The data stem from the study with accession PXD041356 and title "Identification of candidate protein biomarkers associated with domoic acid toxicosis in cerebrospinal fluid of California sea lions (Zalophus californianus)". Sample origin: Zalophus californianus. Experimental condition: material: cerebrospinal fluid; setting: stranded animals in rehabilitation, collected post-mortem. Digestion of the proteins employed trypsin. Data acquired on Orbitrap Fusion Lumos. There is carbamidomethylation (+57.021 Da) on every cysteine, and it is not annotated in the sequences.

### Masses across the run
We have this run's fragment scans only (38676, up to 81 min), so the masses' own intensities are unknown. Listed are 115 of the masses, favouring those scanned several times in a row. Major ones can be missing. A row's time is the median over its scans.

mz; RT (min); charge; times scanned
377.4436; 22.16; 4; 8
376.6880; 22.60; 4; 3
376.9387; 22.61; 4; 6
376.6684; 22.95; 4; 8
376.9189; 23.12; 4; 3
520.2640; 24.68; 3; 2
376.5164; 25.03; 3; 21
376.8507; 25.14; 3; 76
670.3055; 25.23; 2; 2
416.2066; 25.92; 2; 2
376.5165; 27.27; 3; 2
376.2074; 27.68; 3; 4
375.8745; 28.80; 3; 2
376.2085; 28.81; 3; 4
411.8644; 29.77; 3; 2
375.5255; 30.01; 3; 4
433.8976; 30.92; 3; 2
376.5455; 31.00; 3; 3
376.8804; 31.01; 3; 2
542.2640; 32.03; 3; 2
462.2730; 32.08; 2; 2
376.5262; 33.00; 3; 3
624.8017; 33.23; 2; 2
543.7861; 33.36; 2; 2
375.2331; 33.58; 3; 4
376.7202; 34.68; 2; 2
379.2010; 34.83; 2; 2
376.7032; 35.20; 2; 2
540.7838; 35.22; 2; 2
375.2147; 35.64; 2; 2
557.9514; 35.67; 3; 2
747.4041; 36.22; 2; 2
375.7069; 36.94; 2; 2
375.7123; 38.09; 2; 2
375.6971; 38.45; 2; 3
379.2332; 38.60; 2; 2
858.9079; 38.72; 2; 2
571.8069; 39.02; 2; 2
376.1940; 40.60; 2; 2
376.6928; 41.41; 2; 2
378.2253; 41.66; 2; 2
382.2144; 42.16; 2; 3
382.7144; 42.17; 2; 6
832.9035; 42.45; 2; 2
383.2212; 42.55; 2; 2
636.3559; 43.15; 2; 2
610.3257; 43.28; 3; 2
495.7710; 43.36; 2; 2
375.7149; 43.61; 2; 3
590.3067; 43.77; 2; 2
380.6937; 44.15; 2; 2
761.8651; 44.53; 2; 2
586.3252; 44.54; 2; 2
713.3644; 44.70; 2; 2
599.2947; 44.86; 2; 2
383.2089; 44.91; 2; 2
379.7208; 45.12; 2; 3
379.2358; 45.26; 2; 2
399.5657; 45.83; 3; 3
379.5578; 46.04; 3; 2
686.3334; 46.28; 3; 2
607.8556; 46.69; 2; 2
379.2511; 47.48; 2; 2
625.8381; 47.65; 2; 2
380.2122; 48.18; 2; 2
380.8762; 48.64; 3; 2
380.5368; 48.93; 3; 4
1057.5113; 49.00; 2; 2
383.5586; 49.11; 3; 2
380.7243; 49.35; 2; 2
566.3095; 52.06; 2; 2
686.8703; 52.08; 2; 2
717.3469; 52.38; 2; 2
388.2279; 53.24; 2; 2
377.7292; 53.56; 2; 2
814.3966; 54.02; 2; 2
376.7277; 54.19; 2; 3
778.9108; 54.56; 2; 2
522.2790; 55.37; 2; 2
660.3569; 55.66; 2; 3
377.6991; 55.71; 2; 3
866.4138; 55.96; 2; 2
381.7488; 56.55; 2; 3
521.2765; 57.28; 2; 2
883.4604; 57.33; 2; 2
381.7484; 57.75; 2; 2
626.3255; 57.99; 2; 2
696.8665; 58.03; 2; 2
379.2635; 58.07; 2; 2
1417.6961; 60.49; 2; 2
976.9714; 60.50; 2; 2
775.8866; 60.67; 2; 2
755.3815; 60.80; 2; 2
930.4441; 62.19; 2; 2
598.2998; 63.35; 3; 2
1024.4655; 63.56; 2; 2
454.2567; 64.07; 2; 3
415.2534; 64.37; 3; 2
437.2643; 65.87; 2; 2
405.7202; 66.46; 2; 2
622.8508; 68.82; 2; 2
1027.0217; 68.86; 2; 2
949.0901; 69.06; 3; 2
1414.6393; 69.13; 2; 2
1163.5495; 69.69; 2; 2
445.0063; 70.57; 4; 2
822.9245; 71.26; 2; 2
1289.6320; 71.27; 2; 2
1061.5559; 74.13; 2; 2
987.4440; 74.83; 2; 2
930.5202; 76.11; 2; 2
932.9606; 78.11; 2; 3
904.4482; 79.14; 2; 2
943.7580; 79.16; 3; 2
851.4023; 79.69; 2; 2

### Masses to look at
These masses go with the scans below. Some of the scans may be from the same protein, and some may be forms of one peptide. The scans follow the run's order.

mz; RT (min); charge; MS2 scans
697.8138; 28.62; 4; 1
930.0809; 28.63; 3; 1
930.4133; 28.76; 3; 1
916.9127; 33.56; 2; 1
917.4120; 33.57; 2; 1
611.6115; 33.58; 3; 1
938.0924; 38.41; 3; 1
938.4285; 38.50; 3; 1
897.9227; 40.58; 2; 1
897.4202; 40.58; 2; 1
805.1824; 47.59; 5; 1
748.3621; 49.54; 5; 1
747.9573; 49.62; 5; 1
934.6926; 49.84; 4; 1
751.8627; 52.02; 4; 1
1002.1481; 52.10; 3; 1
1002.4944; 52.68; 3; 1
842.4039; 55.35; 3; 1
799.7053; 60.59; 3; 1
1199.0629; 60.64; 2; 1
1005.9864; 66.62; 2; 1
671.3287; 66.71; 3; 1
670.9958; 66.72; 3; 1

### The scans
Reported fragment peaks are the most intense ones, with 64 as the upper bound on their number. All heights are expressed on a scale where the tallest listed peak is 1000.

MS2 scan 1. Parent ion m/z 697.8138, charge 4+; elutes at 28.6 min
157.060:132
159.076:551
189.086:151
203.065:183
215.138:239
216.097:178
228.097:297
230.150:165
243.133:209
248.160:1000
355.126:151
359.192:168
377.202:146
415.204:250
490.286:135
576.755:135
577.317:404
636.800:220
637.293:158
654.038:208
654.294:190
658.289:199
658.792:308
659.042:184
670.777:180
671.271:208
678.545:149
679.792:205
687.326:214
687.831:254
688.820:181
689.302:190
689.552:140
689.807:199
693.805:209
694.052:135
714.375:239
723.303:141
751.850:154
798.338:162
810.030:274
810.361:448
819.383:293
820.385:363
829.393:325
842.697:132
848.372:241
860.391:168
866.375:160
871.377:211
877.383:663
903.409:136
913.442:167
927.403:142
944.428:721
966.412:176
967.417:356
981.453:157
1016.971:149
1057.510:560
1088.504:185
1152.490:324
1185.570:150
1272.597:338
Explained peaks: 248.160 (y2), 377.202 (y3), 490.286 (y4), 577.317 (y5), 714.375 (y6), 415.204 (y7^2), 944.428 (y8), 1057.510 (y9), 1185.570 (y10), 1272.597 (y11), 636.800 (y11^2), 687.326 (y12^2), 751.850 (y13^2), 810.030 (y22^3), 848.372 (y23^3), 877.383 (y24^3), 658.289 (y24^4), 159.076 (b2), 230.150 (y2-H2O), 359.192 (y3-H2O), 927.403 (y8-NH3), 228.097 (b3-H2O), 189.086 (internal-TS), 203.065 (internal-SD), 215.138 (internal-IE-CO), 216.097 (internal-SQ), 243.133 (internal-IE), 687.831 (y12^2 M+1), 810.361 (y22^3 M+1)
Hits: {"GTSDGDSHAKDSQETSQLDDHSIETK": 0.99}
Protein: Osteopontin isoform X2 (SPP1, A0A6J2DJ93)

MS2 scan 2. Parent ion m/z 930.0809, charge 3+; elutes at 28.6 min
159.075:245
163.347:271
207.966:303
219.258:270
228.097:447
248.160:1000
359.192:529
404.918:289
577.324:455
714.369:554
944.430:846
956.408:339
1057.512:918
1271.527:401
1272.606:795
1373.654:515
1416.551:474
The same neutral mass as scan 1, at another charge and at about the same time. Recurring here: scan 1's b2, y2, y5, y6, y8, y9 and y11.
Explained peaks: 248.160 (y2), 577.324 (y5), 714.369 (y6), 944.430 (y8), 1057.512 (y9), 1272.606 (y11), 1373.654 (y12), 159.075 (b2), 956.408 (b10), 359.192 (y3-H2O), 228.097 (b3-H2O)
Hits: {"GTSDGDSHAKDSQETSQLDDHSIETK": 0.90}
Protein: Osteopontin isoform X2 (SPP1, A0A6J2DJ93)

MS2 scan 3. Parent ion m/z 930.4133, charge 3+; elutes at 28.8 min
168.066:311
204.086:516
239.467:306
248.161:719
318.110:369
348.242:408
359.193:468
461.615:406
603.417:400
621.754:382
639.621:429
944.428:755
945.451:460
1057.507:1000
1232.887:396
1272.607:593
Explained peaks: 248.161 (y2), 944.428 (y8), 1057.507 (y9), 1272.607 (y11), 359.193 (y3-H2O)
Hits: {"GTSDGDSHAKDSQETSQLDDHSIETK as its M+1 isotope": 0.60}
Protein: Osteopontin isoform X2 (SPP1, A0A6J2DJ93), if the peptide is right

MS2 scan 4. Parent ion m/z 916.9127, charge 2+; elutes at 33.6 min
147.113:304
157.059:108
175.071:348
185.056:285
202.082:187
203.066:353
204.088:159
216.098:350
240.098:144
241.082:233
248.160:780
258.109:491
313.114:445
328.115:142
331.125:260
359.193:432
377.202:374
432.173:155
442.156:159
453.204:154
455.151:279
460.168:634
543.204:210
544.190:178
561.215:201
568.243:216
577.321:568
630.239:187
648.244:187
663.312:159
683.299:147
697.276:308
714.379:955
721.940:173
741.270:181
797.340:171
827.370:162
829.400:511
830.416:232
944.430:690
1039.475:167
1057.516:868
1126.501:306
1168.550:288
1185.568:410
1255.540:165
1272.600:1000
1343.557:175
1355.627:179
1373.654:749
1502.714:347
Relative to scan 2, the neutral mass is about 955.41 Da lighter. Recurring here: that scan's y2, y5, y6, y8, y9, y11 and y12.
Explained peaks: 147.113 (y1), 248.160 (y2), 377.202 (y3), 577.321 (y5), 714.379 (y6), 829.400 (y7), 944.430 (y8), 1057.516 (y9), 1185.568 (y10), 1272.600 (y11), 1373.654 (y12), 1502.714 (y13), 203.066 (b2), 331.125 (b3), 460.168 (b4), 561.215 (b5), 648.244 (b6), 359.193 (y3-H2O), 1168.550 (y10-NH3), 1355.627 (y12-H2O), 185.056 (b2-H2O), 313.114 (b3-H2O), 442.156 (b4-H2O), 543.204 (b5-H2O), 544.190 (b5-NH3), 630.239 (b6-H2O), 175.071 (a2), 432.173 (a4), 216.098 (internal-SQ), 240.098 (internal-QE-H2O), 258.109 (internal-QE), 455.151 (internal-DDHS)
Hits: {"DSQETSQLDDHSIETK": 0.99}
Protein: Osteopontin isoform X2 (SPP1, A0A6J2DJ93)

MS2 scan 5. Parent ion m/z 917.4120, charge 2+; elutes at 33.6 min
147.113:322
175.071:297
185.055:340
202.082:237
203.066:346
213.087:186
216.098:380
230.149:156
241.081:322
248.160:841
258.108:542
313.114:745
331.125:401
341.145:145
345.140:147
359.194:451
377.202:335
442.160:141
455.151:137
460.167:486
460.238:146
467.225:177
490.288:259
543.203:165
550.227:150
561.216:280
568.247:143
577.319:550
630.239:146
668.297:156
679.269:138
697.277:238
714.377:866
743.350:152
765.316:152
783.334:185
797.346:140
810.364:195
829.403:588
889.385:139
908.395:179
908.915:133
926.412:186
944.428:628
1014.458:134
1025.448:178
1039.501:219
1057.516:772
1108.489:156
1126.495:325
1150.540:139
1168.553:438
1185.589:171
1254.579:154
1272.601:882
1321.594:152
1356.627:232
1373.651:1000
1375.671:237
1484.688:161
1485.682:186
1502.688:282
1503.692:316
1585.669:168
Explained peaks: 147.113 (y1), 248.160 (y2), 377.202 (y3), 490.288 (y4), 577.319 (y5), 714.377 (y6), 829.403 (y7), 944.428 (y8), 1057.516 (y9), 1272.601 (y11), 1373.651 (y12), 1502.688 (y13), 203.066 (b2), 331.125 (b3), 460.167 (b4), 561.216 (b5), 889.385 (b8), 1585.669 (b14), 230.149 (y2-H2O), 359.194 (y3-H2O), 926.412 (y8-H2O), 1039.501 (y9-H2O), 1168.553 (y10-NH3), 1356.627 (y12-NH3), 1484.688 (y13-H2O), 1485.682 (y13-NH3), 185.055 (b2-H2O), 313.114 (b3-H2O), 442.160 (b4-H2O), 543.203 (b5-H2O), 630.239 (b6-H2O), 175.071 (a2), 908.395 (parent-NH3^2), 216.098 (internal-SQ), 258.108 (internal-QE), 345.140 (internal-SQE), 455.151 (internal-DDHS), 467.225 (internal-HSIE), 1503.692 (y13 M+1)
Hits: {"DSQETSQLDDHSIETK as its M+1 isotope": 0.99}
Protein: Osteopontin isoform X2 (SPP1, A0A6J2DJ93)

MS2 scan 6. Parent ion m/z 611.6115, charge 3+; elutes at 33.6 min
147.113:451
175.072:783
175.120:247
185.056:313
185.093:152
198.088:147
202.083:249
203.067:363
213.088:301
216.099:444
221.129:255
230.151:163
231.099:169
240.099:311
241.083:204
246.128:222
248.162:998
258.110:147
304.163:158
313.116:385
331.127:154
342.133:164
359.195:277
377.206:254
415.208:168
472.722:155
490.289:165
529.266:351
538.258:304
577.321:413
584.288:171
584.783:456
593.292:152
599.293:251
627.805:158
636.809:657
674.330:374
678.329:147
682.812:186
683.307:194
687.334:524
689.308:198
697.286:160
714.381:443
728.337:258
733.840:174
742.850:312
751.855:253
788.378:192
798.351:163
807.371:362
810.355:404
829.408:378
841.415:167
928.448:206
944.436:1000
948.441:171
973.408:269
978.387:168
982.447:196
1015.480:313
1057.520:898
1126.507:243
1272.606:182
The same neutral mass as scan 4, at another charge and at about the same time. Shared peaks include scan 4's y2, y3, y5, y6, y7, y8, y9 and y11.
Explained peaks: 147.113 (y1), 248.162 (y2), 377.206 (y3), 490.289 (y4), 577.321 (y5), 714.381 (y6), 829.408 (y7), 415.208 (y7^2), 944.436 (y8), 472.722 (y8^2), 1057.520 (y9), 529.266 (y9^2), 593.292 (y10^2), 1272.606 (y11), 636.809 (y11^2), 687.334 (y12^2), 751.855 (y13^2), 203.067 (b2), 331.127 (b3), 230.151 (y2-H2O), 359.195 (y3-H2O), 584.288 (y10-H2O^2), 584.783 (y10-NH3^2), 627.805 (y11-H2O^2), 678.329 (y12-H2O^2), 742.850 (y13-H2O^2), 807.371 (y14-NH3^2), 185.056 (b2-H2O), 313.116 (b3-H2O), 175.072 (a2), 198.088 (internal-SQ-H2O), 213.088 (internal-ET-H2O), 216.099 (internal-SQ), 231.099 (internal-ET), 240.099 (internal-QE-H2O), 258.110 (internal-QE)
Hits: {"DSQETSQLDDHSIETK": 0.99}
Protein: Osteopontin isoform X2 (SPP1, A0A6J2DJ93)

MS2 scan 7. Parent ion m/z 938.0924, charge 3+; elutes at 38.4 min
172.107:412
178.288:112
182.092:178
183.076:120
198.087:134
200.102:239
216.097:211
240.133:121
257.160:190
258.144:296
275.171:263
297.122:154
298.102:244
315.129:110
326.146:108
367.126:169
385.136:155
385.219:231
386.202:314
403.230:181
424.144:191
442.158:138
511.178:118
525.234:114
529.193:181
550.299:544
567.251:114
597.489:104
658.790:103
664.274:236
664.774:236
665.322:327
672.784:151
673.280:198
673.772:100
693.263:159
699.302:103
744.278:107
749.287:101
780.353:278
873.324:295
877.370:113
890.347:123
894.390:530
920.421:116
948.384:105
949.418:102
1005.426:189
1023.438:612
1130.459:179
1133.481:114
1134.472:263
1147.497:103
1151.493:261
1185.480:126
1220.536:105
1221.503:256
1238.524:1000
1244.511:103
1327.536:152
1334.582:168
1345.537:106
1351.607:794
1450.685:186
Explained peaks: 275.171 (y2), 403.230 (y3), 550.299 (y4), 665.322 (y5), 780.353 (y6), 894.390 (y7), 1023.438 (y8), 1151.493 (y9), 1238.524 (y10), 1351.607 (y11), 1450.685 (y12), 200.102 (b2), 315.129 (b3), 1147.497 (b11), 257.160 (y2-H2O), 258.144 (y2-NH3), 385.219 (y3-H2O), 386.202 (y3-NH3), 877.370 (y7-NH3), 1005.426 (y8-H2O), 1133.481 (y9-H2O), 1134.472 (y9-NH3), 567.251 (y9-H2O^2), 1221.503 (y10-NH3), 1334.582 (y11-NH3), 182.092 (b2-H2O), 183.076 (b2-NH3), 297.122 (b3-H2O), 298.102 (b3-NH3), 385.136 (b4-NH3), 442.158 (b5-NH3), 529.193 (b6-NH3), 744.278 (b8-H2O), 873.324 (b9-H2O), 1130.459 (b11-NH3), 1244.511 (b12-NH3), 1345.537 (b13-NH3), 672.784 (b13-H2O^2), 673.280 (b13-NH3^2), 172.107 (a2), 198.087 (internal-NT-H2O), 216.097 (internal-NT)
Hits: {"QADSGSSEEKQNTVLSQENDDFQQK": 0.99}
Protein: Osteopontin isoform X2 (SPP1, A0A6J2DJ93)

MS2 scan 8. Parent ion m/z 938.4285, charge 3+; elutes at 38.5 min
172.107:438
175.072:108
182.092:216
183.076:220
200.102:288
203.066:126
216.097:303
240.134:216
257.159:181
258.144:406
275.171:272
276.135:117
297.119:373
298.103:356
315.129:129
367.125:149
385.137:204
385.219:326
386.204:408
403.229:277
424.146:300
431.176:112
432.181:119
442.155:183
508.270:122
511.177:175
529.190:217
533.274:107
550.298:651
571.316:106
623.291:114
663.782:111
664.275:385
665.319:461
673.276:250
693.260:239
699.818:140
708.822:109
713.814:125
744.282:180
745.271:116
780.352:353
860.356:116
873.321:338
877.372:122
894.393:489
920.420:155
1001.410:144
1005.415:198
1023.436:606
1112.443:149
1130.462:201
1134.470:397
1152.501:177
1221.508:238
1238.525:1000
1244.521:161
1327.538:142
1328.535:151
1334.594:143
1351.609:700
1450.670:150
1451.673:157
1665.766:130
Explained peaks: 275.171 (y2), 403.229 (y3), 550.298 (y4), 665.319 (y5), 780.352 (y6), 894.393 (y7), 1023.436 (y8), 1238.525 (y10), 1351.609 (y11), 1450.670 (y12), 1665.766 (y14), 200.102 (b2), 315.129 (b3), 257.159 (y2-H2O), 258.144 (y2-NH3), 385.219 (y3-H2O), 386.204 (y3-NH3), 533.274 (y4-NH3), 877.372 (y7-NH3), 1134.470 (y9-NH3), 1221.508 (y10-NH3), 1334.594 (y11-NH3), 182.092 (b2-H2O), 183.076 (b2-NH3), 297.119 (b3-H2O), 298.103 (b3-NH3), 385.137 (b4-NH3), 442.155 (b5-NH3), 529.190 (b6-NH3), 744.282 (b8-H2O), 873.321 (b9-H2O), 1001.410 (b10-H2O), 1130.462 (b11-NH3), 673.276 (b13-NH3^2), 172.107 (a2), 175.072 (internal-SS), 203.066 (internal-DS), 216.097 (internal-NT), 276.135 (internal-FQ), 1451.673 (y12 M+1)
Hits: {"QADSGSSEEKQNTVLSQENDDFQQK as its M+1 isotope": 0.99}
Protein: Osteopontin isoform X2 (SPP1, A0A6J2DJ93)

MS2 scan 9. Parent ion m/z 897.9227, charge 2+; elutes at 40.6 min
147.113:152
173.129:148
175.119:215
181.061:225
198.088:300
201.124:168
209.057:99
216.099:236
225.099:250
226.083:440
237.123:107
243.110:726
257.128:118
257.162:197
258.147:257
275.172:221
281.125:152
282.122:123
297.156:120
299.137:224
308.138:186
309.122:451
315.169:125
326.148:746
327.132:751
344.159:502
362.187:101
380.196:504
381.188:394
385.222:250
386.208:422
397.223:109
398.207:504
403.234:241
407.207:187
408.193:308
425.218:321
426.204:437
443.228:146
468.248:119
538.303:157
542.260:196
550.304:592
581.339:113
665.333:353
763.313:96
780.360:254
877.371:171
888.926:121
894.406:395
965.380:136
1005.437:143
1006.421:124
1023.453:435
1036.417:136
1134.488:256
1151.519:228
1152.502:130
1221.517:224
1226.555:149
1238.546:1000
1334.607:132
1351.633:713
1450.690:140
Explained peaks: 147.113 (y1), 275.172 (y2), 403.234 (y3), 550.304 (y4), 665.333 (y5), 780.360 (y6), 894.406 (y7), 1023.453 (y8), 1151.519 (y9), 1238.546 (y10), 1351.633 (y11), 1450.690 (y12), 243.110 (b2), 344.159 (b3), 443.228 (b4), 257.162 (y2-H2O), 258.147 (y2-NH3), 385.222 (y3-H2O), 386.208 (y3-NH3), 877.371 (y7-NH3), 1005.437 (y8-H2O), 1006.421 (y8-NH3), 1134.488 (y9-NH3), 1221.517 (y10-NH3), 1334.607 (y11-NH3), 225.099 (b2-H2O), 226.083 (b2-NH3), 326.148 (b3-H2O), 327.132 (b3-NH3), 425.218 (b4-H2O), 426.204 (b4-NH3), 538.303 (b5-H2O), 1226.555 (b11-H2O), 888.926 (parent-NH3^2), 173.129 (internal-TV-CO), 198.088 (internal-NT-H2O), 201.124 (internal-TV), 216.099 (internal-NT), 257.128 (internal-QQ), 297.156 (internal-NTV-H2O), 315.169 (internal-NTV)
Hits: {"QNTVLSQENDDFQQK as its M+1 isotope": 0.99}
Protein: Osteopontin isoform X2 (SPP1, A0A6J2DJ93)

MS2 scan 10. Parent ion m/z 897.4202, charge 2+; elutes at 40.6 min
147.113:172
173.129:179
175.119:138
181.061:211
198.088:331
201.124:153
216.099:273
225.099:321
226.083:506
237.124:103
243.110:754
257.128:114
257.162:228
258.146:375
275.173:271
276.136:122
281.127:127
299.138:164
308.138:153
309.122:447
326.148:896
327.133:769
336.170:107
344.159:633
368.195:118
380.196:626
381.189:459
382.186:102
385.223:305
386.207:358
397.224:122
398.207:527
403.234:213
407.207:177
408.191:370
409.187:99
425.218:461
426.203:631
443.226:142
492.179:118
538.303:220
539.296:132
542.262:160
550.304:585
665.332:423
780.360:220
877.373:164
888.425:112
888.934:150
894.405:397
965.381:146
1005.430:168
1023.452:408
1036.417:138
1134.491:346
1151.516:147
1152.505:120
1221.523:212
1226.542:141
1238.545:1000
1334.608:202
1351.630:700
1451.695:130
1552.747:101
Compared with scan 7, the neutral mass is about 1018.43 Da lighter. The peaks in common include that scan's y4, y5, y6, y7, y8, y9, y10 and y11.
Explained peaks: 147.113 (y1), 275.173 (y2), 403.234 (y3), 550.304 (y4), 665.332 (y5), 780.360 (y6), 894.405 (y7), 1023.452 (y8), 1151.516 (y9), 1238.545 (y10), 1351.630 (y11), 243.110 (b2), 344.159 (b3), 443.226 (b4), 257.162 (y2-H2O), 258.146 (y2-NH3), 385.223 (y3-H2O), 386.207 (y3-NH3), 877.373 (y7-NH3), 1005.430 (y8-H2O), 1134.491 (y9-NH3), 1221.523 (y10-NH3), 1334.608 (y11-NH3), 225.099 (b2-H2O), 226.083 (b2-NH3), 326.148 (b3-H2O), 327.133 (b3-NH3), 425.218 (b4-H2O), 426.203 (b4-NH3), 538.303 (b5-H2O), 539.296 (b5-NH3), 1226.542 (b11-H2O), 888.425 (parent-H2O^2), 173.129 (internal-TV-CO), 198.088 (internal-NT-H2O), 201.124 (internal-TV), 216.099 (internal-NT), 257.128 (internal-QQ), 276.136 (internal-FQ), 492.179 (internal-NDDF), 888.934 (parent-H2O^2 M+1)
Hits: {"QNTVLSQENDDFQQK": 0.99}
Protein: Osteopontin isoform X2 (SPP1, A0A6J2DJ93)

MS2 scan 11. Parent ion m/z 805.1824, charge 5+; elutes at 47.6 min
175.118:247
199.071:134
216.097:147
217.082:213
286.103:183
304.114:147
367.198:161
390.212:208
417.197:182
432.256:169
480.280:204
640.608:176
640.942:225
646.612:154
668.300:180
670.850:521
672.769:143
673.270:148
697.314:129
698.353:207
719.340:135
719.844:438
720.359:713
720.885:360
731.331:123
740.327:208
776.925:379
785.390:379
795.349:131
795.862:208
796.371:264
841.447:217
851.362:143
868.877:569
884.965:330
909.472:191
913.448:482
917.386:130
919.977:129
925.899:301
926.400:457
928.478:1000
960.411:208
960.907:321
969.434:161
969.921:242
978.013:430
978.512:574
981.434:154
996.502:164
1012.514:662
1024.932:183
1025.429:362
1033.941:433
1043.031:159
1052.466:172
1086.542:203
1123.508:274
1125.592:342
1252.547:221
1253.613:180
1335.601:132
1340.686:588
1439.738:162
Explained peaks: 175.118 (y1), 432.256 (y3), 698.353 (y5), 785.390 (y6), 913.448 (y7), 1012.514 (y8), 1125.592 (y9), 1340.686 (y11), 670.850 (y11^2), 776.925 (y13^2), 841.447 (y14^2), 884.965 (y15^2), 928.478 (y16^2), 978.013 (y17^2), 1335.601 (b12), 668.300 (b12^2), 740.327 (b14^2), 868.877 (b16^2), 925.899 (b17^2), 646.612 (b18^3), 1033.941 (b19^2), 851.362 (b8-H2O), 795.349 (b15-H2O^2), 917.386 (b17-NH3^2), 960.411 (b18-H2O^2), 960.907 (b18-NH3^2), 1024.932 (b19-H2O^2), 1025.429 (b19-NH3^2), 199.071 (internal-ES-H2O), 216.097 (internal-SQ), 217.082 (internal-ES), 286.103 (internal-SSE-H2O), 304.114 (internal-SSE), 417.197 (internal-SSEL), 926.400 (b17^2 M+1), 978.512 (y17^2 M+1)
Hits: {"ASDESNKHSHEIGSQENSEVSSELVSQIVQSHEKER as its M+1 isotope": 0.95}
Protein: Osteopontin isoform X2 (SPP1, A0A6J2DJ93)

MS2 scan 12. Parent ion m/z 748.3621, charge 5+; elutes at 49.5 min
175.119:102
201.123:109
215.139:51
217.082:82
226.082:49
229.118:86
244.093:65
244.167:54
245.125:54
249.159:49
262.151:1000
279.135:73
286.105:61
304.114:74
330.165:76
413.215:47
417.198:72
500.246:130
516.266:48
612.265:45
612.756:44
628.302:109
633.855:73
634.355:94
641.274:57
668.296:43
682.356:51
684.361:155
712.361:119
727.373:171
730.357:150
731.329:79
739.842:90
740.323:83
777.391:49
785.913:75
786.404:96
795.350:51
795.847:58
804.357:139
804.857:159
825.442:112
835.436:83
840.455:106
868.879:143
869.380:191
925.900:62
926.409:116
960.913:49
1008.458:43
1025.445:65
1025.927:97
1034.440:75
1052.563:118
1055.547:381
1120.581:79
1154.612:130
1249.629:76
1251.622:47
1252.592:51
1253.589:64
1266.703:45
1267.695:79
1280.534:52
Explained peaks: 413.215 (y3), 500.246 (y4), 628.302 (y5), 727.373 (y6), 840.455 (y7), 1055.547 (y9), 1154.612 (y10), 1267.695 (y11), 634.355 (y11^2), 785.913 (y14^2), 835.436 (y15^2), 869.380 (b8), 668.296 (b12^2), 740.323 (b14^2), 804.357 (b15^2), 868.879 (b16^2), 925.900 (b17^2), 777.391 (y14-NH3^2), 731.329 (b14-H2O^2), 795.350 (b15-H2O^2), 795.847 (b15-NH3^2), 960.913 (b18-NH3^2), 286.105 (internal-SSE-H2O), 304.114 (internal-SSE), 330.165 (internal-SEL), 417.198 (internal-SSEL), 804.857 (b15^2 M+1), 926.409 (b17^2 M+1)
Hits: {"ASDESNKHSHEIGSQENSEVSSELVSQIVQSHEK as its M+2 isotope": 0.90}
Protein: Osteopontin isoform X2 (SPP1, A0A6J2DJ93)

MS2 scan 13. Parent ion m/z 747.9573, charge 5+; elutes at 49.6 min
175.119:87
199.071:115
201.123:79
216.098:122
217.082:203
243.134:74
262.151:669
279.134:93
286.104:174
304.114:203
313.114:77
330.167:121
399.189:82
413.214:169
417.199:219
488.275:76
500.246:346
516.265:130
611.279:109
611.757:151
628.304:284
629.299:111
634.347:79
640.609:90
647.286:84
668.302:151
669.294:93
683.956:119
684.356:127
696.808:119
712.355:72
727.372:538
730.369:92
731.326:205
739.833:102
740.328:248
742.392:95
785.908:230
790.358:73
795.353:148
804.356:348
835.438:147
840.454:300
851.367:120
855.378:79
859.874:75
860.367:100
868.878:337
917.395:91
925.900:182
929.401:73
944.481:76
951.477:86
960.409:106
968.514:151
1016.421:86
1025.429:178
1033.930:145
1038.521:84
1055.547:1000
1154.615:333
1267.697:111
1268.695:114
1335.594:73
Explained peaks: 413.214 (y3), 500.246 (y4), 628.304 (y5), 727.372 (y6), 840.454 (y7), 968.514 (y8), 1055.547 (y9), 1154.615 (y10), 1267.697 (y11), 634.347 (y11^2), 742.392 (y13^2), 785.908 (y14^2), 835.438 (y15^2), 611.757 (b11^2), 1335.594 (b12), 668.302 (b12^2), 696.808 (b13^2), 740.328 (b14^2), 804.356 (b15^2), 868.878 (b16^2), 925.900 (b17^2), 1033.930 (b19^2), 611.279 (y5-NH3), 951.477 (y8-NH3), 1038.521 (y9-NH3), 851.367 (b8-H2O), 731.326 (b14-H2O^2), 795.353 (b15-H2O^2), 859.874 (b16-H2O^2), 860.367 (b16-NH3^2), 917.395 (b17-NH3^2), 960.409 (b18-H2O^2), 1025.429 (b19-NH3^2), 199.071 (internal-ES-H2O), 216.098 (internal-SQ), 217.082 (internal-ES), 243.134 (internal-EI), 286.104 (internal-SSE-H2O), 304.114 (internal-SSE), 330.167 (internal-SEL), 417.199 (internal-SSEL), 1268.695 (y11 M+1)
Hits: {"ASDESNKHSHEIGSQENSEVSSELVSQIVQSHEK": 0.99}
Protein: Osteopontin isoform X2 (SPP1, A0A6J2DJ93)

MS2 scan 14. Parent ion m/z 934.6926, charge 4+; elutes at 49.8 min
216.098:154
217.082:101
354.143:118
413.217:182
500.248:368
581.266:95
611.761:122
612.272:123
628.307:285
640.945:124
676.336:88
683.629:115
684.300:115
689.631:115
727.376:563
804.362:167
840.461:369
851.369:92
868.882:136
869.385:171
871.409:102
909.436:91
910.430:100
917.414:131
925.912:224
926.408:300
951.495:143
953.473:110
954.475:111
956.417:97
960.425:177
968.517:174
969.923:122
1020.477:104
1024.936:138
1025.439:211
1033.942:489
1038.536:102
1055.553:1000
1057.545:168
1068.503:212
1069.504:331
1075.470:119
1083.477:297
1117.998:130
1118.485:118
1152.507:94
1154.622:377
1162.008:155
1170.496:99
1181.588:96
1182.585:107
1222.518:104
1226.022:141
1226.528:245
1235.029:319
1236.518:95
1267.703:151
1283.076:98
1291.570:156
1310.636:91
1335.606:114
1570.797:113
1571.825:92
Same neutral mass as scan 13, at another charge and at about the same time. Recurring here: scan 13's y4, y5, y6, y7, y8, y9, y10 and y11.
Explained peaks: 413.217 (y3), 500.248 (y4), 628.307 (y5), 727.376 (y6), 840.461 (y7), 968.517 (y8), 1055.553 (y9), 1154.622 (y10), 1267.703 (y11), 869.385 (b8), 956.417 (b9), 1222.518 (b11), 611.761 (b11^2), 1335.606 (b12), 804.362 (b15^2), 868.882 (b16^2), 925.912 (b17^2), 1033.942 (b19^2), 689.631 (b19^3), 1083.477 (b20^2), 1170.496 (b22^2), 1235.029 (b23^2), 1291.570 (b24^2), 951.495 (y8-NH3), 1038.536 (y9-NH3), 851.369 (b8-H2O), 1075.470 (b10-H2O), 960.425 (b18-H2O^2), 1024.936 (b19-H2O^2), 1025.439 (b19-NH3^2), 1117.998 (b21-H2O^2), 1118.485 (b21-NH3^2), 1162.008 (b22-NH3^2), 1226.022 (b23-H2O^2), 1226.528 (b23-NH3^2), 216.098 (internal-SQ), 217.082 (internal-ES), 354.143 (internal-SHE), 926.408 (b17^2 M+1)
Hits: {"ASDESNKHSHEIGSQENSEVSSELVSQIVQSHEK": 0.99}
Protein: Osteopontin isoform X2 (SPP1, A0A6J2DJ93)

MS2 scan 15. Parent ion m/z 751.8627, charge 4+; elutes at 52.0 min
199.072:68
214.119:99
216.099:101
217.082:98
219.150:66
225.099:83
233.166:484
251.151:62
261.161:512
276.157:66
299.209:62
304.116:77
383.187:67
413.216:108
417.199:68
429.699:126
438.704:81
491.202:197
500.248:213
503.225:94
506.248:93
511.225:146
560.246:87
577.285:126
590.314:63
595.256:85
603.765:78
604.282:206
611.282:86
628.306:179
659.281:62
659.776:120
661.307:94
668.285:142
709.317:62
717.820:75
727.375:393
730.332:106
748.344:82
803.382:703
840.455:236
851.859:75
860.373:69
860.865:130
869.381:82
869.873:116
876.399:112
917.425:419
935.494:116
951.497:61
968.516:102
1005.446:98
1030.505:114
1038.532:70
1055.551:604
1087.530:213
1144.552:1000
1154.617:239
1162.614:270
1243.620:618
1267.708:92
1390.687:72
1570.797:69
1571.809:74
Against scan 14, this peptide measures about 731.32 Da lighter. Recurring here: scan 14's y4, y5, y6, y7, y8, y9, y10 and y11. Shifted by that mass, divided by the ion's charge: that scan's b9 to 225.099 (b2 here), b11 to 491.202 (b4 here), b12 to 604.282 (b5 here), b15^2 to 438.704 (b8^2 here), b16^2 to 503.225 (b9^2 here).
Explained peaks: 276.157 (y2), 413.216 (y3), 500.248 (y4), 628.306 (y5), 727.375 (y6), 840.455 (y7), 968.516 (y8), 1055.551 (y9), 1154.617 (y10), 1267.708 (y11), 1570.797 (y14), 1390.687 (y25^2), 225.099 (b2), 491.202 (b4), 604.282 (b5), 661.307 (b6), 748.344 (b7), 876.399 (b8), 438.704 (b8^2), 1005.446 (b9), 503.225 (b9^2), 560.246 (b10^2), 603.765 (b11^2), 668.285 (b12^2), 717.820 (b13^2), 869.381 (b16^2), 611.282 (y5-NH3), 951.497 (y8-NH3), 1038.532 (y9-NH3), 730.332 (b7-H2O), 429.699 (b8-H2O^2), 595.256 (b11-NH3^2), 659.281 (b12-H2O^2), 659.776 (b12-NH3^2), 860.373 (b16-H2O^2), 860.865 (b16-NH3^2), 199.072 (internal-SE-H2O), 216.099 (internal-SQ), 217.082 (internal-SE), 304.116 (internal-SSE), 417.199 (internal-SSEL), 1571.809 (y14 M+1)
Hits: {"HSHEIGSQENSEVSSELVSQIVQSHEK": 0.99}
Protein: Osteopontin isoform X2 (SPP1, A0A6J2DJ93)

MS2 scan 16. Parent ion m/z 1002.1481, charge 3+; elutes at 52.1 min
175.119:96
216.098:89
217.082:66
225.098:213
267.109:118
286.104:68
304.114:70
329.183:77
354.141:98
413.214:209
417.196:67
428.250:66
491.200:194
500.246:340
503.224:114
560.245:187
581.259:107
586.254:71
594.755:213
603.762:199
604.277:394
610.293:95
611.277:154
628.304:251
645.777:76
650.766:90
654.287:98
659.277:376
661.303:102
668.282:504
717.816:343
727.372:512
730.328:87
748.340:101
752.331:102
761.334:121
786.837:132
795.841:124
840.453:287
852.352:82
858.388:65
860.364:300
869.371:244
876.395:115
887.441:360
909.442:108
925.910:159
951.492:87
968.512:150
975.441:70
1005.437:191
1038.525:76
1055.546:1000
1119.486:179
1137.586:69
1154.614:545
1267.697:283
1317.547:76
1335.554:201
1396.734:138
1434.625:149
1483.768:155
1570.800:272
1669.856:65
The same neutral mass as scan 15, at another charge and at about the same time. Recurring here: that scan's y5, y6, y7, y8, y9, y10, y11 and y14.
Explained peaks: 413.214 (y3), 500.246 (y4), 628.304 (y5), 727.372 (y6), 840.453 (y7), 968.512 (y8), 1055.546 (y9), 1154.614 (y10), 1267.697 (y11), 1396.734 (y12), 1483.768 (y13), 1570.800 (y14), 225.098 (b2), 491.200 (b4), 604.277 (b5), 661.303 (b6), 748.340 (b7), 876.395 (b8), 1005.437 (b9), 503.224 (b9^2), 1119.486 (b10), 560.245 (b10^2), 603.762 (b11^2), 1335.554 (b12), 668.282 (b12^2), 1434.625 (b13), 717.816 (b13^2), 761.334 (b14^2), 869.371 (b16^2), 925.910 (b17^2), 975.441 (b18^2), 610.293 (y5-H2O), 611.277 (y5-NH3), 951.492 (y8-NH3), 1038.525 (y9-NH3), 1137.586 (y10-NH3), 730.328 (b7-H2O), 858.388 (b8-H2O), 594.755 (b11-H2O^2), 1317.547 (b12-H2O), 659.277 (b12-H2O^2), 752.331 (b14-H2O^2), 795.841 (b15-H2O^2), 860.364 (b16-H2O^2), 216.098 (internal-SQ), 217.082 (internal-SE), 267.109 (internal-HE), 286.104 (internal-SSE-H2O), 304.114 (internal-SSE), 329.183 (internal-SQI), 354.141 (internal-SHE), 417.196 (internal-SSEL), 428.250 (internal-LVSQ)
Hits: {"HSHEIGSQENSEVSSELVSQIVQSHEK": 0.99}
Protein: Osteopontin isoform X2 (SPP1, A0A6J2DJ93)

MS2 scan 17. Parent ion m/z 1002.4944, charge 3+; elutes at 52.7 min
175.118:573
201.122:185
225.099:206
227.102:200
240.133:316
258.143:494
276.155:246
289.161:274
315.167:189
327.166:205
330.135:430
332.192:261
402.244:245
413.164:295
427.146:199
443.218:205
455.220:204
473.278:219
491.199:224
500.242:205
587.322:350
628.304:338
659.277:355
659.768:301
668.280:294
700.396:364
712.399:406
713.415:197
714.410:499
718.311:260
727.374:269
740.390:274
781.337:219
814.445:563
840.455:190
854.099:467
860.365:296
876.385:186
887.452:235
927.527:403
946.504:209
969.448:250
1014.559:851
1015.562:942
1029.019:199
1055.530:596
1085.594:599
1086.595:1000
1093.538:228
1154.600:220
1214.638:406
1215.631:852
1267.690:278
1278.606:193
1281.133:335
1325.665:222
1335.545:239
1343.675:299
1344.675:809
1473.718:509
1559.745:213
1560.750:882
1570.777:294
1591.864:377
Explained peaks: 276.155 (y2), 500.242 (y4), 628.304 (y5), 727.374 (y6), 840.455 (y7), 1055.530 (y9), 1154.600 (y10), 1267.690 (y11), 1570.777 (y14), 225.099 (b2), 491.199 (b4), 876.385 (b8), 1335.545 (b12), 668.280 (b12^2), 258.143 (y2-H2O), 659.277 (b12-H2O^2), 659.768 (b12-NH3^2), 860.365 (b16-H2O^2), 315.167 (internal-VSQ)
Hits: {"HSHEIGSQENSEVSSELVSQIVQSHEK as its M+1 isotope": 0.90}
Protein: Osteopontin isoform X2 (SPP1, A0A6J2DJ93)

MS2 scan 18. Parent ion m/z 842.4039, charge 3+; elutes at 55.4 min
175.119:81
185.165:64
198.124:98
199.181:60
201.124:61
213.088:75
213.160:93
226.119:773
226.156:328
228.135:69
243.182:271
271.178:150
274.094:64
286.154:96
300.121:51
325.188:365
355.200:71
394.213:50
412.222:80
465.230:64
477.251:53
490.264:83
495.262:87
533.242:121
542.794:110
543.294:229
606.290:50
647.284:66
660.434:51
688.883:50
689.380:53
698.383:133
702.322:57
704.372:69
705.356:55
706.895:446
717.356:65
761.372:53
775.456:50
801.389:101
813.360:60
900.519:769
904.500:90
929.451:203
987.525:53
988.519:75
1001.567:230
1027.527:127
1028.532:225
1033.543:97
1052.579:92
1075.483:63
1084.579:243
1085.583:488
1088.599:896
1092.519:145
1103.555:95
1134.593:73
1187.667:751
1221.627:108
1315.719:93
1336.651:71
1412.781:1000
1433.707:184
Explained peaks: 660.434 (y6), 775.456 (y7), 904.500 (y8), 1033.543 (y9), 1134.593 (y10), 1221.627 (y11), 1336.651 (y12), 1433.707 (y13), 717.356 (y13^2), 702.322 (b6), 801.389 (b7), 929.451 (b8), 465.230 (b8^2), 1092.519 (b9), 198.124 (b2-H2O), 1075.483 (b9-NH3)
Hits: {"KSHGYEVQYPDSTEEDLTSLVK": 0.90}
Protein: Osteopontin isoform X2 (SPP1, A0A6J2DJ93)

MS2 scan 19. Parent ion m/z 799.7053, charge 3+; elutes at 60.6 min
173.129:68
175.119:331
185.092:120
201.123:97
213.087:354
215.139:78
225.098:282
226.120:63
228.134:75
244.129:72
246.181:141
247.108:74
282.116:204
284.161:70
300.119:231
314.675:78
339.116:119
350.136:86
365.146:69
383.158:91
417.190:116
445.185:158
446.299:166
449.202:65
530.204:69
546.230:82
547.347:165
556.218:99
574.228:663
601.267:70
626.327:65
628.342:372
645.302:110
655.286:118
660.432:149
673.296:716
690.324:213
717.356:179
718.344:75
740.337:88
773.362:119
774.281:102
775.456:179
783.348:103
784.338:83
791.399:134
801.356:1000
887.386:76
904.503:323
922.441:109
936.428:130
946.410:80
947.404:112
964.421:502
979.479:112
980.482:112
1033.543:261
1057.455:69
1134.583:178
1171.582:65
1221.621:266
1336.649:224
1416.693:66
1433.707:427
Relative to scan 18, this peptide measures about 128.10 Da lighter. The peaks in common include scan 18's y7, y8, y9, y10, y11, y12, y13 and y13^2. Shifted by that mass: that scan's b6 to 574.228 (b5 here), b7 to 673.296 (b6 here), b8 to 801.356 (b7 here), b9 to 964.421 (b8 here).
Explained peaks: 246.181 (y2), 446.299 (y4), 547.347 (y5), 660.432 (y6), 775.456 (y7), 904.503 (y8), 1033.543 (y9), 1134.583 (y10), 1221.621 (y11), 1336.649 (y12), 1433.707 (y13), 717.356 (y13^2), 225.098 (b2), 282.116 (b3), 445.185 (b4), 574.228 (b5), 673.296 (b6), 801.356 (b7), 964.421 (b8), 215.139 (y4-NH3^2), 1416.693 (y13-NH3), 556.218 (b5-H2O), 655.286 (b6-H2O), 783.348 (b7-H2O), 784.338 (b7-NH3), 946.410 (b8-H2O), 417.190 (a4), 546.230 (a5), 645.302 (a6), 773.362 (a7), 936.428 (a8), 173.129 (internal-SL-CO), 185.092 (internal-PD-CO), 201.123 (internal-SL), 213.087 (internal-PD), 228.134 (internal-VQ), 300.119 (internal-PDS), 350.136 (internal-GYE), 449.202 (internal-GYEV)
Hits: {"SHGYEVQYPDSTEEDLTSLVK": 0.90}
Protein: Osteopontin isoform X2 (SPP1, A0A6J2DJ93)

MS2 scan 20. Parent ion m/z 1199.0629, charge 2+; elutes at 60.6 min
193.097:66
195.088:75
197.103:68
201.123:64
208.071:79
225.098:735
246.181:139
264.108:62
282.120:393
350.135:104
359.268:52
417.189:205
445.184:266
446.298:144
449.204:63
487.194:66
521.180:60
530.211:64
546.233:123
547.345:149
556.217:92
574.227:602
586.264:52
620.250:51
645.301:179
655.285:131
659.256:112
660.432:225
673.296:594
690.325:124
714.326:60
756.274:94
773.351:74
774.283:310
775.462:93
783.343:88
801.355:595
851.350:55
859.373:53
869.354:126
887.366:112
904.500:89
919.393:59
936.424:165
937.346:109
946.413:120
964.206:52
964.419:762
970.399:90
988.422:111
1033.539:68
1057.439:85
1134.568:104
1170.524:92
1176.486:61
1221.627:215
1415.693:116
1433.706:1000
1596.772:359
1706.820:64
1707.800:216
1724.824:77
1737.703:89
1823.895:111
The same neutral mass as scan 19, at another charge and at about the same time. The peaks in common include that scan's y4, y5, y6, y7, y8, y9, y11 and y13.
Explained peaks: 246.181 (y2), 359.268 (y3), 446.298 (y4), 547.345 (y5), 660.432 (y6), 775.462 (y7), 904.500 (y8), 1033.539 (y9), 1221.627 (y11), 1433.706 (y13), 1596.772 (y14), 1724.824 (y15), 1823.895 (y16), 225.098 (b2), 282.120 (b3), 445.184 (b4), 574.227 (b5), 673.296 (b6), 801.355 (b7), 964.419 (b8), 1176.486 (b10), 1737.703 (b15), 869.354 (b15^2), 1415.693 (y13-H2O), 1706.820 (y15-H2O), 1707.800 (y15-NH3), 264.108 (b3-H2O), 556.217 (b5-H2O), 655.285 (b6-H2O), 783.343 (b7-H2O), 946.413 (b8-H2O), 197.103 (a2), 417.189 (a4), 546.233 (a5), 645.301 (a6), 936.424 (a8), 195.088 (internal-HG), 201.123 (internal-SL), 350.135 (internal-GYE), 449.204 (internal-GYEV), 487.194 (internal-HGYE), 530.211 (internal-PDSTE), 659.256 (internal-PDSTEE)
Hits: {"SHGYEVQYPDSTEEDLTSLVK": 0.99}
Protein: Osteopontin isoform X2 (SPP1, A0A6J2DJ93)

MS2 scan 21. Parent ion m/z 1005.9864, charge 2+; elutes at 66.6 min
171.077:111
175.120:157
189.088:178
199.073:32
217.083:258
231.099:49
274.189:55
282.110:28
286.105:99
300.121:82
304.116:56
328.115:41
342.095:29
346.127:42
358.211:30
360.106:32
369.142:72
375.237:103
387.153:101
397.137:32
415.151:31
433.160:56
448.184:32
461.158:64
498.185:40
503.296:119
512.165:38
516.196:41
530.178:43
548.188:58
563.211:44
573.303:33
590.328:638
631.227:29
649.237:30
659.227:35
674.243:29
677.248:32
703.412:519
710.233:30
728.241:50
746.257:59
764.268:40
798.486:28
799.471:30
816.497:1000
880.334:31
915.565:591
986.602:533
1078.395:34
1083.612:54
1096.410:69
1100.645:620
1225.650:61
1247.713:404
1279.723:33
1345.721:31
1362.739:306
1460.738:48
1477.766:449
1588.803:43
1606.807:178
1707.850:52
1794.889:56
Explained peaks: 175.120 (y1), 274.189 (y2), 375.237 (y3), 503.296 (y4), 590.328 (y5), 703.412 (y6), 816.497 (y7), 915.565 (y8), 986.602 (y9), 1100.645 (y10), 1247.713 (y11), 1362.739 (y12), 1477.766 (y13), 1606.807 (y14), 1707.850 (y15), 1794.889 (y16), 217.083 (b2), 304.116 (b3), 649.237 (b6), 764.268 (b7), 1096.410 (b10), 358.211 (y3-NH3), 573.303 (y5-NH3), 798.486 (y7-H2O), 799.471 (y7-NH3), 1083.612 (y10-NH3), 1345.721 (y12-NH3), 1460.738 (y13-NH3), 1588.803 (y14-H2O), 199.073 (b2-H2O), 286.105 (b3-H2O), 387.153 (b4-H2O), 516.196 (b5-H2O), 631.227 (b6-H2O), 746.257 (b7-H2O), 1078.395 (b10-H2O), 189.088 (a2), 231.099 (internal-TE), 328.115 (internal-TED-H2O), 342.095 (internal-EDD-H2O), 346.127 (internal-TED), 360.106 (internal-EDD), 433.160 (internal-STED), 448.184 (internal-DFNA)
Hits: {"SESTEDDFNAVLLSQTVR": 0.99}
Protein: Osteopontin isoform X2 (SPP1, A0A6J2DJ93)

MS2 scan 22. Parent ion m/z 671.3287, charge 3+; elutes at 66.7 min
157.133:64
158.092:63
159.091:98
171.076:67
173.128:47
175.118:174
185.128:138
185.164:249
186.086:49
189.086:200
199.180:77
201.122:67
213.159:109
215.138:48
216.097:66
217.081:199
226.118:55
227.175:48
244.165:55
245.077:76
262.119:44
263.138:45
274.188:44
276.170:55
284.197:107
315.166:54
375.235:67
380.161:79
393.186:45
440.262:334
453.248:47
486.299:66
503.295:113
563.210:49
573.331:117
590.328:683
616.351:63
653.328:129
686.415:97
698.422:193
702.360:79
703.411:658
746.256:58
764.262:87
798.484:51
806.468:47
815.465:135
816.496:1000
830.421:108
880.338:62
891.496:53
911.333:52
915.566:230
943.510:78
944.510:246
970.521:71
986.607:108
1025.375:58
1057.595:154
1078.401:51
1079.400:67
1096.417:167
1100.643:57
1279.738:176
Explained peaks: 175.118 (y1), 274.188 (y2), 375.235 (y3), 503.295 (y4), 590.328 (y5), 703.411 (y6), 816.496 (y7), 915.566 (y8), 986.607 (y9), 1100.643 (y10), 217.081 (b2), 764.262 (b7), 911.333 (b8), 1025.375 (b9), 1096.417 (b10), 158.092 (y1-NH3), 798.484 (y7-H2O), 746.256 (b7-H2O), 1078.401 (b10-H2O), 189.086 (a2), 173.128 (internal-LS-CO), 185.164 (internal-VL-CO), 186.086 (internal-NA), 199.180 (internal-LL-CO), 201.122 (internal-LS), 213.159 (internal-VL), 216.097 (internal-SQ), 227.175 (internal-LL), 245.077 (internal-ED), 262.119 (internal-FN), 284.197 (internal-AVL), 1079.400 (b10-H2O M+1)
Hits: {"SESTEDDFNAVLLSQTVR as its M+1 isotope": 0.99}
Protein: Osteopontin isoform X2 (SPP1, A0A6J2DJ93)

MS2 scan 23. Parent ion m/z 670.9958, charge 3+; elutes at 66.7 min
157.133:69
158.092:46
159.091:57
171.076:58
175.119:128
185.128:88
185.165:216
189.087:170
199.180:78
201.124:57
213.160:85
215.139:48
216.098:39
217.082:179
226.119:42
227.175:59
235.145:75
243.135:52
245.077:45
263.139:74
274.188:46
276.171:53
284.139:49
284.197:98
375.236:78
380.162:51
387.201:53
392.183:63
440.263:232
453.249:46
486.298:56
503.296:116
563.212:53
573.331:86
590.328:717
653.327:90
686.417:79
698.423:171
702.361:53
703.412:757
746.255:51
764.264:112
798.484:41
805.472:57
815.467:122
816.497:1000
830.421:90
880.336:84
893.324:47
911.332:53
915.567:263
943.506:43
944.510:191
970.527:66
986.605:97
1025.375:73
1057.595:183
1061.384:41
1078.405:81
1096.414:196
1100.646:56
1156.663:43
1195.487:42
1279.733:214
The same neutral mass as scan 21, in a different charge state and at about the same time. The peaks in common include that scan's y3, y4, y5, y6, y7, y8, y9 and y10.
Explained peaks: 175.119 (y1), 274.188 (y2), 375.236 (y3), 503.296 (y4), 590.328 (y5), 703.412 (y6), 816.497 (y7), 915.567 (y8), 986.605 (y9), 1100.646 (y10), 217.082 (b2), 764.264 (b7), 911.332 (b8), 1025.375 (b9), 1096.414 (b10), 1195.487 (b11), 158.092 (y1-NH3), 798.484 (y7-H2O), 746.255 (b7-H2O), 893.324 (b8-H2O), 1078.405 (b10-H2O), 189.087 (a2), 185.165 (internal-VL-CO), 199.180 (internal-LL-CO), 201.124 (internal-LS), 213.160 (internal-VL), 216.098 (internal-SQ), 227.175 (internal-LL), 245.077 (internal-ED), 284.197 (internal-AVL)
Hits: {"SESTEDDFNAVLLSQTVR": 0.99}
Protein: Osteopontin isoform X2 (SPP1, A0A6J2DJ93)

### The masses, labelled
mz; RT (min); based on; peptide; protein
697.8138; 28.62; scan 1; GTSDGDSHAKDSQETSQLDDHSIETK; SPP1
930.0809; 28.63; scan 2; GTSDGDSHAKDSQETSQLDDHSIETK; SPP1
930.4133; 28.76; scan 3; GTSDGDSHAKDSQETSQLDDHSIETK as its M+1 isotope (uncertain); SPP1, if the peptide is right
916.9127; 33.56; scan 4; DSQETSQLDDHSIETK; SPP1
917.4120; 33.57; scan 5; DSQETSQLDDHSIETK as its M+1 isotope; SPP1
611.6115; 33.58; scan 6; DSQETSQLDDHSIETK; SPP1
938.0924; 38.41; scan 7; QADSGSSEEKQNTVLSQENDDFQQK; SPP1
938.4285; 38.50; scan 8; QADSGSSEEKQNTVLSQENDDFQQK as its M+1 isotope; SPP1
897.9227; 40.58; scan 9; QNTVLSQENDDFQQK as its M+1 isotope; SPP1
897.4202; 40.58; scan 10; QNTVLSQENDDFQQK; SPP1
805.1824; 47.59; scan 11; ASDESNKHSHEIGSQENSEVSSELVSQIVQSHEKER as its M+1 isotope; SPP1
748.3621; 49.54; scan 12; ASDESNKHSHEIGSQENSEVSSELVSQIVQSHEK as its M+2 isotope; SPP1
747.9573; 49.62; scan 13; ASDESNKHSHEIGSQENSEVSSELVSQIVQSHEK; SPP1
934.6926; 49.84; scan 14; ASDESNKHSHEIGSQENSEVSSELVSQIVQSHEK; SPP1
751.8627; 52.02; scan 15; HSHEIGSQENSEVSSELVSQIVQSHEK; SPP1
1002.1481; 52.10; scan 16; HSHEIGSQENSEVSSELVSQIVQSHEK; SPP1
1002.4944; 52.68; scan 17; HSHEIGSQENSEVSSELVSQIVQSHEK as its M+1 isotope; SPP1
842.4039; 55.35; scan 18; KSHGYEVQYPDSTEEDLTSLVK; SPP1
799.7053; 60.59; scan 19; SHGYEVQYPDSTEEDLTSLVK; SPP1
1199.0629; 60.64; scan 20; SHGYEVQYPDSTEEDLTSLVK; SPP1
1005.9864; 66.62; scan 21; SESTEDDFNAVLLSQTVR; SPP1
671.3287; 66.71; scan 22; SESTEDDFNAVLLSQTVR as its M+1 isotope; SPP1
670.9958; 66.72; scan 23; SESTEDDFNAVLLSQTVR; SPP1

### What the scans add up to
- Scans 1, 2, 4, 5, 6, 7, 8, 9, 10, 11, 12, 13, 14, 15, 16, 17, 18, 19, 20, 21, 22 and 23: 10 peptides of Osteopontin isoform X2 (SPP1, A0A6J2DJ93). These scans cover residues 21-45, 131-196 and 208-243 of its 272 residues. Scan 3 may belong here too.